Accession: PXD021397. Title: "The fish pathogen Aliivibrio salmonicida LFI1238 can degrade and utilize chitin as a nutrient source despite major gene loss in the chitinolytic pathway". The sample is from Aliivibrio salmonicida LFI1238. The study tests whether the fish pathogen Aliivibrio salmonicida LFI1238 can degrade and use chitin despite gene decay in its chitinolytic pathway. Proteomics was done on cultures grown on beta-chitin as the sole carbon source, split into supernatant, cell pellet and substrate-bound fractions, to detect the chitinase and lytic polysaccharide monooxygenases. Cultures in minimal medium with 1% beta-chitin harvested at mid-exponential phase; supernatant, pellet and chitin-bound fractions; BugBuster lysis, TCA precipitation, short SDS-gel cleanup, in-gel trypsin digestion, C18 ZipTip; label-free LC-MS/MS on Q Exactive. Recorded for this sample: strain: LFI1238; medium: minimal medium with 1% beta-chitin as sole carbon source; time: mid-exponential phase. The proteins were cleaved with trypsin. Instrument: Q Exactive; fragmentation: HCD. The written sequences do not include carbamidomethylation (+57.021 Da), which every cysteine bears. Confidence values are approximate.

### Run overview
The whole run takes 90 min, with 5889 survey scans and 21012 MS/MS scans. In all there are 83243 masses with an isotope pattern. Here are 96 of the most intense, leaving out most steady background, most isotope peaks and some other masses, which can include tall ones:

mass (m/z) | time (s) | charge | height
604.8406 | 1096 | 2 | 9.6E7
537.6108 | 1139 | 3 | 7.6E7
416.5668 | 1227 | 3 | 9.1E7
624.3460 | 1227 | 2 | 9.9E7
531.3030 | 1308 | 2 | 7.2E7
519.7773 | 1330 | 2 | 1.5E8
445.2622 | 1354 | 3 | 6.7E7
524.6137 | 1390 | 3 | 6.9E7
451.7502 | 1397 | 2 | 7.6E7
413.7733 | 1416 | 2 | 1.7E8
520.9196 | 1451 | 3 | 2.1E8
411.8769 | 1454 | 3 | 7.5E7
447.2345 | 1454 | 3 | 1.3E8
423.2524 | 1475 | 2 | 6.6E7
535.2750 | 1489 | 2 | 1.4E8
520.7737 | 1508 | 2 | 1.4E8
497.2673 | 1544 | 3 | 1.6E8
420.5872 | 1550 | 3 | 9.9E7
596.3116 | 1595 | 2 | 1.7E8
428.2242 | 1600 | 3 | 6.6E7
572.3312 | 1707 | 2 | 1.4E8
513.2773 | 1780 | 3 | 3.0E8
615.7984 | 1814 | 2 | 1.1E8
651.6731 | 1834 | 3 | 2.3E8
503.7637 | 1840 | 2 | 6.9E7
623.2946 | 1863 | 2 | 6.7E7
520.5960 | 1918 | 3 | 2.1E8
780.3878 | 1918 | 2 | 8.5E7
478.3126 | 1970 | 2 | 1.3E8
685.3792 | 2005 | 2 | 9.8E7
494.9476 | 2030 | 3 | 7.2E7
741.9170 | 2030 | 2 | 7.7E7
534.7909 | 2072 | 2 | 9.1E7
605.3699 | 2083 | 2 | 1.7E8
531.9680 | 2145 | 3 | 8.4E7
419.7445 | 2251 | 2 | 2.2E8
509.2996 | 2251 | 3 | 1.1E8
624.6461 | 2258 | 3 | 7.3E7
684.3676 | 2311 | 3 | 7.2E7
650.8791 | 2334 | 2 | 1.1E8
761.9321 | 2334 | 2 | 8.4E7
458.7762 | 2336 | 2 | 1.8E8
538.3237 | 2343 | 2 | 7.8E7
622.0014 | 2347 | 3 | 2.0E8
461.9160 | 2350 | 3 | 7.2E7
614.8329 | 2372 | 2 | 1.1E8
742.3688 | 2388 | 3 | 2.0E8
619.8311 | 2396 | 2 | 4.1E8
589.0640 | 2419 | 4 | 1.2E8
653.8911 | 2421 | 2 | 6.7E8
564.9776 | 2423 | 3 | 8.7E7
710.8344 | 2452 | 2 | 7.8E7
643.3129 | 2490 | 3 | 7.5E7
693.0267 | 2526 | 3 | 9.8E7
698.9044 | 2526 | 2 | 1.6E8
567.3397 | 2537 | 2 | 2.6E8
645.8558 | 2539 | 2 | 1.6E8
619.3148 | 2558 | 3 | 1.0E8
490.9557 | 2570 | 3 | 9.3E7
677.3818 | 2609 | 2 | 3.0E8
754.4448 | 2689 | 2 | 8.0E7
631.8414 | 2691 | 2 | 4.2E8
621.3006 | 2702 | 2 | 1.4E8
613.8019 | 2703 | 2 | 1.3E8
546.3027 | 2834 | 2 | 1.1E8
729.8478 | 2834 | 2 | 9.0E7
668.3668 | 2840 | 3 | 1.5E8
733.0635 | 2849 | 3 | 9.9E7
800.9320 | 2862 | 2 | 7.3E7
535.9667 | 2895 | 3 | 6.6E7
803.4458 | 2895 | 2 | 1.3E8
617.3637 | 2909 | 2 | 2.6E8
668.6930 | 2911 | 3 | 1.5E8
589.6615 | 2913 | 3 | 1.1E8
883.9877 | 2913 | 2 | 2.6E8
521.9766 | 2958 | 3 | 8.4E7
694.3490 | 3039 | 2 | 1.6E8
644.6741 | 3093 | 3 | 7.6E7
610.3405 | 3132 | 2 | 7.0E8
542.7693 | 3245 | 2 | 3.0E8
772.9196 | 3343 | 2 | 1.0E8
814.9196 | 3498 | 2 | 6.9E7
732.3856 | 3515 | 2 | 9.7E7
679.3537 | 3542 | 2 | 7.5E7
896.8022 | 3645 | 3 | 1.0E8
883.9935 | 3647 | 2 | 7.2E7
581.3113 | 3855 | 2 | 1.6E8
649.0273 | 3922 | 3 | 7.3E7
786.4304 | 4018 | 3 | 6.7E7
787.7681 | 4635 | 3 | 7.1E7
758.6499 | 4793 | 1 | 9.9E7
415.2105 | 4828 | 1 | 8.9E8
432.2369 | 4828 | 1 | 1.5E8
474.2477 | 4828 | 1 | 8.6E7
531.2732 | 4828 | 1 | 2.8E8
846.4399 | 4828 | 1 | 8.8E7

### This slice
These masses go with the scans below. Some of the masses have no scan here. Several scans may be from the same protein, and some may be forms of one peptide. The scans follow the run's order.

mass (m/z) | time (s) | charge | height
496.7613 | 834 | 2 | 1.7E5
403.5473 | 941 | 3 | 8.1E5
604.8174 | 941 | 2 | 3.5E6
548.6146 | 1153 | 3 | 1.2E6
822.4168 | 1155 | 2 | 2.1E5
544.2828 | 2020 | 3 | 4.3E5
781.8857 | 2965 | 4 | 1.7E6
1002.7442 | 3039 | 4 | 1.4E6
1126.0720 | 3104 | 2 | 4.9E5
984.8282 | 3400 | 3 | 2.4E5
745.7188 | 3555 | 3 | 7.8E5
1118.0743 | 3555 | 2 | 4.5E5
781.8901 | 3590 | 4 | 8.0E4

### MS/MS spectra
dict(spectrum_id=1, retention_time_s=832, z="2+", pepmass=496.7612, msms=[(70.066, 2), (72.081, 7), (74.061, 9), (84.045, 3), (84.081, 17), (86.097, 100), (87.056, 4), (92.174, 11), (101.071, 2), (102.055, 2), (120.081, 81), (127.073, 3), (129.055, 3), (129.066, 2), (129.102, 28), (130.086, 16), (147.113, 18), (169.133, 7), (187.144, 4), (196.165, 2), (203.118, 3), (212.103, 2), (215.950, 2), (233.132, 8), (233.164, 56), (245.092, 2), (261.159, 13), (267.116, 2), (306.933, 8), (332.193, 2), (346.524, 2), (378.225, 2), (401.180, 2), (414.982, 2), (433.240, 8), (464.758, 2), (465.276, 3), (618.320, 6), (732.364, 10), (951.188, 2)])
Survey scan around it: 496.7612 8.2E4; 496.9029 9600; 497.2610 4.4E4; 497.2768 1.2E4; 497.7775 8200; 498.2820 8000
Peak identities: Imm-T = 74.06 | Imm-Q-NH3 = 84.05 | Imm-K-NH3 = 84.08 | Imm-L/I = 86.10 | Imm-N = 87.06 | Imm-Q = 101.07 | Imm-F = 120.08 | y1-H2O+ = 129.10 | y1-NH3+ = 130.09 | y1+ = 147.11 | a2+ = 233.16 | b2+ = 261.16 | y3+ = 332.19 | internal-NGQT = 401.18 | y4+ = 433.24 | y6+ = 618.32 | y7+ = 732.36
Plausible peptides:
1. LFNGQTNAK (near certain, 99%)
Protein: Glutathione reductase (gor, B6EP79)

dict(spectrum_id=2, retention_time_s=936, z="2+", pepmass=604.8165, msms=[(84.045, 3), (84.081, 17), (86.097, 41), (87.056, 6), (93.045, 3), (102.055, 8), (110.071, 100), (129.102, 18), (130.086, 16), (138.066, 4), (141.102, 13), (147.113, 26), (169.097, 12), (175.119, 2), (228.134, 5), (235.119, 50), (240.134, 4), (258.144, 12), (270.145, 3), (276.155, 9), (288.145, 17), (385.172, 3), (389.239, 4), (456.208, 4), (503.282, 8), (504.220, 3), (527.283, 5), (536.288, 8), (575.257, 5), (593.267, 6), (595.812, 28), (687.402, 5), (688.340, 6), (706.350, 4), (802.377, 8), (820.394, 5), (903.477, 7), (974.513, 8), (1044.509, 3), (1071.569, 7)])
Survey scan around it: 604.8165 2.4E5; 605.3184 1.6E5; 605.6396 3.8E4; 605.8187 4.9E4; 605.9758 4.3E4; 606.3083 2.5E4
Peak identities: Imm-E-H2O = 84.05 | Imm-K-NH3 = 84.08 | Imm-L/I = 86.10 | Imm-N = 87.06 | Imm-E = 102.06 | Imm-H = 110.07 | y1-H2O+ = 129.10 | y1-NH3+ = 130.09 | internal-PA-CO = 141.10 | y1+ = 147.11 | internal-PA = 169.10 | internal-IN = 228.13 | b2+ = 235.12 | y2-H2O+ = 258.14 | internal-PAT = 270.15 | y2+ = 276.16 | b3-H2O+ = 288.15 | internal-PATD = 385.17 | y3+ = 389.24 | internal-PATDA = 456.21 | y4+ = 503.28 | b5-H2O+ = 504.22 | y10-H2O++ = 527.28 | y10++ = 536.29 | b6-H2O+ = 575.26 | b6+ = 593.27 | precursor-H2O++ = 595.81 | y6+ = 687.40 | b7-H2O+ = 688.34 | b7+ = 706.35 | b8-H2O+ = 802.38 | b8+ = 820.39 | y8+ = 903.48 | y9+ = 974.51 | b10-H2O+ = 1044.51 | y10+ = 1071.57
Plausible peptides:
1. HPATDAINLEK (near certain, 99%)
Protein: Glutathione reductase (gor, B6EP79)

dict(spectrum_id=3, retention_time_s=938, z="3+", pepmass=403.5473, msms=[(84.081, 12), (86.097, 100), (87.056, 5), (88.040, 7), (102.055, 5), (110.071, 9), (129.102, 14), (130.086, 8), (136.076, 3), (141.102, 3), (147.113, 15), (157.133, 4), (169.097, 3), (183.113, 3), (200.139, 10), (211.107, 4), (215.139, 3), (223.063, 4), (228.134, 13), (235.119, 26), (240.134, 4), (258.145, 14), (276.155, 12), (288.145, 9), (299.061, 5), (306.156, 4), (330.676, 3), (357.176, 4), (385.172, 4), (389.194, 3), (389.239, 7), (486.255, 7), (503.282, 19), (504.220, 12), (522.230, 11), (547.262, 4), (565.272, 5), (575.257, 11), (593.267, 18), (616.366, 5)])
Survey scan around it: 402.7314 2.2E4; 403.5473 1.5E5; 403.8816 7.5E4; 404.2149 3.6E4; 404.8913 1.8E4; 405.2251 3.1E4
The same neutral mass as scan 2, at another charge and at about the same time. The peaks in common include that scan's b2+, b6+, y1+, y2+, y3+ and y4+.
Peak identities: Imm-K-NH3 = 84.08 | Imm-L/I = 86.10 | Imm-N = 87.06 | Imm-D = 88.04 | Imm-E = 102.06 | Imm-H = 110.07 | y1-H2O+ = 129.10 | y1-NH3+ = 130.09 | internal-PA-CO = 141.10 | y1+ = 147.11 | internal-PA = 169.10 | internal-IN-CO = 200.14 | internal-IN = 228.13 | b2+ = 235.12 | y2-H2O+ = 258.15 | y2+ = 276.16 | b3-H2O+ = 288.15 | b3+ = 306.16 | internal-NLE = 357.18 | internal-PATD = 385.17 | b4-H2O+ = 389.19 | y3+ = 389.24 | y4-NH3+ = 486.26 | y4+ = 503.28 | b5-H2O+ = 504.22 | b5+ = 522.23 | a6+ = 565.27 | b6-H2O+ = 575.26 | b6+ = 593.27 | y5+ = 616.37
Plausible peptides:
1. HPATDAINLEK (near certain, 99%)
Protein: Glutathione reductase (gor, B6EP79)

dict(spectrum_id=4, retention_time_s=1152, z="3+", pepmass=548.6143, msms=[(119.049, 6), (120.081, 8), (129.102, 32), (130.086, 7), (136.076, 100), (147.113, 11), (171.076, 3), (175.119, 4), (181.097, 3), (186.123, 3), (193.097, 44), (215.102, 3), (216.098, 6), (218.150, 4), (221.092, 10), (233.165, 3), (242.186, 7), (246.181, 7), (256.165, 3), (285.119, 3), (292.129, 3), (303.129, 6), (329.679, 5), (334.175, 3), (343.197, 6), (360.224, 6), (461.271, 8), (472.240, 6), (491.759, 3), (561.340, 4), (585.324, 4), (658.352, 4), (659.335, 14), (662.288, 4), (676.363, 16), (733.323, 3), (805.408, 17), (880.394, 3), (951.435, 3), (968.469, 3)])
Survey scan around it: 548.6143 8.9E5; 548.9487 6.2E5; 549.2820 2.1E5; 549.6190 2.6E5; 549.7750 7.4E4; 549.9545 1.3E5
Peak identities: y1-H2O+ = 129.10 | y1-NH3+ = 130.09 | Imm-Y = 136.08 | y1+ = 147.11 | a2+ = 193.10 | internal-VD = 215.10 | internal-QS = 216.10 | b2+ = 221.09 | internal-IK = 242.19 | y2+ = 246.18 | internal-STN-H2O = 285.12 | internal-YQ = 292.13 | internal-STN = 303.13 | b6-H2O++ = 329.68 | b3+ = 334.18 | y3-NH3+ = 343.20 | y3+ = 360.22 | y4+ = 461.27 | internal-KVDE = 472.24 | b5+ = 561.34 | b6-H2O+ = 658.35 | b6-NH3+ = 659.34 | b6+ = 676.36 | b7+ = 805.41 | b8+ = 968.47
Plausible peptides:
1. GYIKVDEYQSTNVK (near certain, 99%)
Protein: Glutathione reductase (gor, B6EP79)

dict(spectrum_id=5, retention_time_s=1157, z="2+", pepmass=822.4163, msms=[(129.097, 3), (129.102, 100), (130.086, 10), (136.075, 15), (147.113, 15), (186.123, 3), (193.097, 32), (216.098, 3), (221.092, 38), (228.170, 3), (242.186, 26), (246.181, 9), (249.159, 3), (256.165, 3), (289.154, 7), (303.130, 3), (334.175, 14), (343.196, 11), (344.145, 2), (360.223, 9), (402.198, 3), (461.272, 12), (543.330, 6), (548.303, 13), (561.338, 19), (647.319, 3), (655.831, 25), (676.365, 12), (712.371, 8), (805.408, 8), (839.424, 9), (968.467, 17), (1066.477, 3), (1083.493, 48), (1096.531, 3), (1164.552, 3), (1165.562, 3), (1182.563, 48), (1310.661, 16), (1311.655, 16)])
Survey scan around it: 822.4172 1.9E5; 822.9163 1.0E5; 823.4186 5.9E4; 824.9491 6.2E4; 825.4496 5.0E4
Same neutral mass as scan 4, at another charge and at about the same time. Recurring here: that scan's b5+, b6+, b7+, b8+, y1+, y2+, y3+ and y4+.
Peak identities: y1-H2O+ = 129.10 | y1-NH3+ = 130.09 | Imm-Y = 136.08 | y1+ = 147.11 | a2+ = 193.10 | internal-QS = 216.10 | b2+ = 221.09 | y2-H2O+ = 228.17 | internal-IK = 242.19 | y2+ = 246.18 | internal-STN = 303.13 | b3+ = 334.18 | y3-NH3+ = 343.20 | internal-VDE = 344.15 | y3+ = 360.22 | internal-STNV = 402.20 | y4+ = 461.27 | b5-H2O+ = 543.33 | y5+ = 548.30 | b5+ = 561.34 | y11-NH3++ = 647.32 | y11++ = 655.83 | b6+ = 676.37 | y12++ = 712.37 | b7+ = 805.41 | y7+ = 839.42 | b8+ = 968.47 | y9+ = 1083.49 | b9+ = 1096.53 | y10-H2O+ = 1164.55 | y10-H2O+ isotope = 1165.56 | y10+ = 1182.56 | y11+ = 1310.66 | y11+ isotope = 1311.66
Plausible peptides:
1. GYIKVDEYQSTNVK (near certain, 99%)
Protein: Glutathione reductase (gor, B6EP79)

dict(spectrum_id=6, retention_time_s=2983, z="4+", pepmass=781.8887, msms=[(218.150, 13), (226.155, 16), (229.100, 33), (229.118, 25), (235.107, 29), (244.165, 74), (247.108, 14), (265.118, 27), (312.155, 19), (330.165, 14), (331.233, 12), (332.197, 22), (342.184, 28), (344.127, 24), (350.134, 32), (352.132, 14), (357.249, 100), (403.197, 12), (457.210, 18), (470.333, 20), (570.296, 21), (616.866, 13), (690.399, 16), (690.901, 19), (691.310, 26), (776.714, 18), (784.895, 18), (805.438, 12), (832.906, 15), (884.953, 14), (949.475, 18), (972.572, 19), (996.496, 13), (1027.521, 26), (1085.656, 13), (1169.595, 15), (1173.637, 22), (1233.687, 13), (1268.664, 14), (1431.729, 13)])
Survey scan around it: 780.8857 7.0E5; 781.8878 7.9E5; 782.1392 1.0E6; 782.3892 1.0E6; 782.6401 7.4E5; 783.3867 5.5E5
Peak identities: y2-H2O+ = 226.16 | b2+ = 235.11 | y2+ = 244.17 | internal-IDT-H2O = 312.16 | internal-IDT = 330.17 | internal-PMI = 342.18 | internal-DPM = 344.13 | b3+ = 350.13 | internal-DPMI = 457.21 | internal-PMIID = 570.30 | b6+ = 691.31 | y7+ = 805.44 | y15++ = 832.91 | y18++ = 996.50 | y11+ = 1173.64
Plausible peptides:
1. SFDPMIIDTLVEVM(ox)NTEGPTLHTHSVPK (very likely, 90%)
Protein: Glutathione reductase (gor, B6EP79)
Probable co-eluting peptide: ALFFIDKDLAVLAK (2+), giving y2+ = 218.15 | y3+ = 331.23 | b3+ = 332.20 | y9+ = 972.57 | y10+ = 1085.66 | b11+ = 1233.69

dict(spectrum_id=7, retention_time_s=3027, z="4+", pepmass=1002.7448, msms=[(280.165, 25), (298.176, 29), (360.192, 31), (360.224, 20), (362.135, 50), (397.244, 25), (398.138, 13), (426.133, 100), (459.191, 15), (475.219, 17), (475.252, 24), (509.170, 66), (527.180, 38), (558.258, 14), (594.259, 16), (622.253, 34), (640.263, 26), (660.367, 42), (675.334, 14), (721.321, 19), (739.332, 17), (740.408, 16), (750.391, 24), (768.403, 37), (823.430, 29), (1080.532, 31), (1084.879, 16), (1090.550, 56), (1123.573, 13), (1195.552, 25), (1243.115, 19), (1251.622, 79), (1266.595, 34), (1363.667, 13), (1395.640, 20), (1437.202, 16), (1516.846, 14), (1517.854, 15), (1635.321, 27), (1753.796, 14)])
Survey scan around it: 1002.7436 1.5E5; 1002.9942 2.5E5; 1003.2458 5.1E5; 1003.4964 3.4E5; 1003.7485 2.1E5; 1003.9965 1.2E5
Peak identities: internal-VPT-H2O = 280.17 | internal-VPT = 298.18 | y3+ = 360.22 | b3-CH4SO+ = 362.14 | internal-VPTV = 397.24 | a3+ = 398.14 | b3+ = 426.13 | y4+ = 475.25 | b4-H2O+ = 509.17 | b4+ = 527.18 | b5-H2O+ = 622.25 | b5+ = 640.26 | y6+ = 660.37 | b6-CH4SO+ = 675.33 | b6-H2O+ = 721.32 | b6+ = 739.33 | y7+ = 823.43 | y9+ = 1080.53 | y30+++ = 1090.55 | y31+++ = 1123.57 | y10+ = 1195.55 | y23++ = 1251.62 | y11+ = 1266.60 | y25++ = 1363.67 | y12+ = 1395.64 | y26++ = 1437.20 | y30++ = 1635.32 | y15+ = 1753.80
Plausible peptides:
1. M(ox)DYTLVPTVVFSHPPIGTIGLTEQEADEQYGKDNVK (very likely, 90%)
Protein: Glutathione reductase (gor, B6EP79)

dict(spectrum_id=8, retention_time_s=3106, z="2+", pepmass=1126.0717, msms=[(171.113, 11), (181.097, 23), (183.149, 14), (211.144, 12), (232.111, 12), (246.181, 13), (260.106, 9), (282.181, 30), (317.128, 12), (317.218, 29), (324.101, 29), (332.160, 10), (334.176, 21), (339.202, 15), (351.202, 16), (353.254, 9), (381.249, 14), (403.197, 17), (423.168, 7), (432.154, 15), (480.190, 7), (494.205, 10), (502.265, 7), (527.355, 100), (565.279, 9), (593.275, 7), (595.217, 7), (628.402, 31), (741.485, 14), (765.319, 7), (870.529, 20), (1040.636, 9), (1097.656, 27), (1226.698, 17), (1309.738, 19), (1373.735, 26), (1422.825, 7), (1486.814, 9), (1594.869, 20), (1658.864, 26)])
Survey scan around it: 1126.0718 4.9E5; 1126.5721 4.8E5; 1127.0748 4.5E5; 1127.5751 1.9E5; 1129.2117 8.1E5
Peak identities: b2+ = 171.11 | internal-PI-CO = 183.15 | internal-PI = 211.14 | internal-CV-CO = 232.11 | y2+ = 246.18 | internal-CV = 260.11 | internal-PIA = 282.18 | internal-CVG = 317.13 | y3+ = 317.22 | internal-YC = 324.10 | b3+ = 334.18 | internal-PIAV = 381.25 | internal-YCV = 423.17 | internal-CVGD = 432.15 | internal-YCVG = 480.19 | b4+ = 494.21 | y5+ = 527.36 | a5+ = 565.28 | b5+ = 593.28 | y6+ = 628.40 | y7+ = 741.49 | b7+ = 765.32 | y8+ = 870.53 | y10+ = 1040.64 | y11+ = 1097.66 | y12+ = 1226.70 | y13-CH4SO+ = 1309.74 | y13+ = 1373.74 | y14-CH4SO+ = 1422.83 | y14+ = 1486.81 | y16-CH4SO+ = 1594.87 | y16+ = 1658.86
Plausible peptides:
1. GIYCVGDIM(ox)EGGIELTPIAVK (near certain, 99%)
Protein: Glutathione reductase (gor, B6EP79)

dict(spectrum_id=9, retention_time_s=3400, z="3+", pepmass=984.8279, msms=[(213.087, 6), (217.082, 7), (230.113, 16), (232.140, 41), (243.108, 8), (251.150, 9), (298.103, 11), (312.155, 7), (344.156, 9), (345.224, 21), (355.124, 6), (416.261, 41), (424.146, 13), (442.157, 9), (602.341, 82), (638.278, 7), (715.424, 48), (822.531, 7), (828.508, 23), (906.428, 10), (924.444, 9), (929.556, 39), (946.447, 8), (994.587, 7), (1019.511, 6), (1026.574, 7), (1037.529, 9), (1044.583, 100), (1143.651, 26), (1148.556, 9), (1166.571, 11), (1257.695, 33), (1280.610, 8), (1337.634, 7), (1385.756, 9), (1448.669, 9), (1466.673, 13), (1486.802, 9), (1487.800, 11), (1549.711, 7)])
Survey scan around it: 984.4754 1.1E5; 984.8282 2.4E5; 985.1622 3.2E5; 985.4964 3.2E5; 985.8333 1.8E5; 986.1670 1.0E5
Peak identities: internal-DT = 217.08 | internal-TQ = 230.11 | y2+ = 232.14 | internal-QN = 243.11 | internal-LH = 251.15 | b3-H2O+ = 298.10 | internal-TQN = 344.16 | y3+ = 345.22 | b4-H2O+ = 355.12 | y4+ = 416.26 | b5-H2O+ = 442.16 | y5+ = 602.34 | y6+ = 715.42 | y7+ = 828.51 | b9-H2O+ = 906.43 | b9+ = 924.44 | y8+ = 929.56 | b10-H2O+ = 1019.51 | y9-H2O+ = 1026.57 | b10+ = 1037.53 | y9+ = 1044.58 | y10+ = 1143.65 | b11-H2O+ = 1148.56 | b11+ = 1166.57 | y11+ = 1257.70 | b12+ = 1280.61 | b13+ = 1337.63 | y12+ = 1385.76 | b14-H2O+ = 1448.67 | b14+ = 1466.67 | y13+ = 1486.80 | y13+ isotope = 1487.80 | b15-H2O+ = 1549.71
Plausible peptides:
1. EADGSLTLHLENGETQNVDTLIWAIGR (near certain, 99%)
Protein: Glutathione reductase (gor, B6EP79)

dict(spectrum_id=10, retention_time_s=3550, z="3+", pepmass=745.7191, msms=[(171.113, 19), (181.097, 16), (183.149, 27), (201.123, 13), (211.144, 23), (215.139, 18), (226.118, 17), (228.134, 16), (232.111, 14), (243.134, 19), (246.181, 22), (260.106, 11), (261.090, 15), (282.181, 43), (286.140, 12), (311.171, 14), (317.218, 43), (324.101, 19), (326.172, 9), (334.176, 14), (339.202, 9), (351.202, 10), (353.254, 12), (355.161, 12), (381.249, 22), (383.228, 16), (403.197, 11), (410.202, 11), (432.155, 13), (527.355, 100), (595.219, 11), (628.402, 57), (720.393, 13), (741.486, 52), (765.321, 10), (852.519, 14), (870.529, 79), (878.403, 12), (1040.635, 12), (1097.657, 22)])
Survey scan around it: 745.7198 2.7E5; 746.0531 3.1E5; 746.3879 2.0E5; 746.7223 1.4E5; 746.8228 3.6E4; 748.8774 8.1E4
Compared with scan 8, the neutral mass is about 15.99 Da lighter. The peaks in common include scan 8's y2+, y3+, y5+, y6+, y7+, y8+, y10+ and y11+.
Peak identities: b2+ = 171.11 | internal-PI-CO = 183.15 | internal-PI = 211.14 | internal-LT = 215.14 | internal-GGI = 228.13 | internal-CV-CO = 232.11 | internal-IE = 243.13 | y2+ = 246.18 | internal-CV = 260.11 | internal-ME = 261.09 | internal-PIA = 282.18 | internal-GDI = 286.14 | y3+ = 317.22 | internal-YC = 324.10 | b3+ = 334.18 | internal-PIAV = 381.25 | internal-TPIA = 383.23 | internal-CVGD = 432.16 | y5+ = 527.36 | y6+ = 628.40 | y7+ = 741.49 | b7+ = 765.32 | y8-H2O+ = 852.52 | y8+ = 870.53 | b8+ = 878.40 | y10+ = 1040.64 | y11+ = 1097.66
Plausible peptides:
1. GIYCVGDIMEGGIELTPIAVK (near certain, 99%)
Protein: Glutathione reductase (gor, B6EP79)

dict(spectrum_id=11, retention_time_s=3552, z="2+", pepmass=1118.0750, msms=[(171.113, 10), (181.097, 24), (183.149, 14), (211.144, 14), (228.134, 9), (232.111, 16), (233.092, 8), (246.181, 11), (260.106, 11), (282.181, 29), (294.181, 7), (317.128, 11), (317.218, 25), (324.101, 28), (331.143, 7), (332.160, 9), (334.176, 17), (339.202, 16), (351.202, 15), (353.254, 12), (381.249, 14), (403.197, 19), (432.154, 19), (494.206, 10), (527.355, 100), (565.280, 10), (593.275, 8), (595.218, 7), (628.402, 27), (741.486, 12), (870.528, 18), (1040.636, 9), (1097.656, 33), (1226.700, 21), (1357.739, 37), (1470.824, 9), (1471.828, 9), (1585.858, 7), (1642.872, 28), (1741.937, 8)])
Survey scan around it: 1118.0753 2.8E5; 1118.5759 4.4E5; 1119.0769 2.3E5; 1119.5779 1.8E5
Same neutral mass as scan 10, in a different charge state and at about the same time. The peaks in common include scan 10's y2+, y3+, y5+, y6+, y7+, y8+, y10+ and y11+.
Peak identities: b2+ = 171.11 | internal-PI-CO = 183.15 | internal-PI = 211.14 | internal-GGI = 228.13 | internal-CV-CO = 232.11 | y2+ = 246.18 | internal-CV = 260.11 | internal-PIA = 282.18 | internal-CVG = 317.13 | y3+ = 317.22 | internal-YC = 324.10 | b3+ = 334.18 | internal-PIAV = 381.25 | internal-CVGD = 432.15 | b4+ = 494.21 | y5+ = 527.36 | a5+ = 565.28 | b5+ = 593.28 | y6+ = 628.40 | y7+ = 741.49 | y8+ = 870.53 | y10+ = 1040.64 | y11+ = 1097.66 | y12+ = 1226.70 | y13+ = 1357.74 | y14+ = 1470.82 | y14+ isotope = 1471.83 | y15+ = 1585.86 | y16+ = 1642.87 | y17+ = 1741.94
Plausible peptides:
1. GIYCVGDIMEGGIELTPIAVK (near certain, 99%)
Protein: Glutathione reductase (gor, B6EP79)

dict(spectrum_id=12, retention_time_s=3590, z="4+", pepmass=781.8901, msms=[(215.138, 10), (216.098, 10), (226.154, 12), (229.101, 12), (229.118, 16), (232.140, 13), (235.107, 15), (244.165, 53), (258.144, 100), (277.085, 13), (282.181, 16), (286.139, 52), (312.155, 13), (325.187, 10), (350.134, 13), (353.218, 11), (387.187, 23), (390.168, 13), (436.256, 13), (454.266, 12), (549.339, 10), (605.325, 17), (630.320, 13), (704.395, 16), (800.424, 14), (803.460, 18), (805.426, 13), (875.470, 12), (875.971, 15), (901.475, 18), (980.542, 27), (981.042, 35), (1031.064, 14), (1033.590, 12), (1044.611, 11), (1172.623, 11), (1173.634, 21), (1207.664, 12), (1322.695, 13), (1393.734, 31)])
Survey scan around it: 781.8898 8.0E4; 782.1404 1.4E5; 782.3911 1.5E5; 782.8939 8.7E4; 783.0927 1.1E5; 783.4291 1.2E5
Peak identities: y2-H2O+ = 226.15 | b2+ = 235.11 | y2+ = 244.17 | b3+ = 350.13 | y7+ = 805.43 | y11+ = 1173.63
Plausible peptides:
1. SFDPMIIDTLVEVM(ox)NTEGPTLHTHSVPK (long shot, 35%)
2. SFDPM(ox)IIDTLVEVMNTEGPTLHTHSVPK (long shot, 25%)
Same sequence; the site is what is uncertain.
Protein: Glutathione reductase (gor, B6EP79), if the peptide is right

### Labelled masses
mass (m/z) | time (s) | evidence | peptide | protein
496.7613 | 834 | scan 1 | LFNGQTNAK | gor
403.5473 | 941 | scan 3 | HPATDAINLEK | gor
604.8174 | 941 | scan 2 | HPATDAINLEK | gor
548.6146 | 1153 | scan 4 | GYIKVDEYQSTNVK | gor
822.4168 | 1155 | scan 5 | GYIKVDEYQSTNVK | gor
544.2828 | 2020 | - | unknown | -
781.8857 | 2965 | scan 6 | SFDPMIIDTLVEVM(ox)NTEGPTLHTHSVPK | gor
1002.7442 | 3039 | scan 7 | M(ox)DYTLVPTVVFSHPPIGTIGLTEQEADEQYGKDNVK | gor
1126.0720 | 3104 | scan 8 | GIYCVGDIM(ox)EGGIELTPIAVK | gor
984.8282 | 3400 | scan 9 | EADGSLTLHLENGETQNVDTLIWAIGR | gor
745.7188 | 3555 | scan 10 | GIYCVGDIMEGGIELTPIAVK | gor
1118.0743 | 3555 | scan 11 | GIYCVGDIMEGGIELTPIAVK | gor
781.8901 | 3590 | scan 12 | SFDPMIIDTLVEVM(ox)NTEGPTLHTHSVPK (only a guess) | gor, if the peptide is right

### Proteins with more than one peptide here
- Scans 1, 2, 3, 4, 5, 6, 7, 8, 9, 10 and 11: 7 peptides of Glutathione reductase (gor, B6EP79). These scans cover residues 205-232, 237-274, 283-317 and 326-370 of its 451 residues. Scan 12 may belong here too.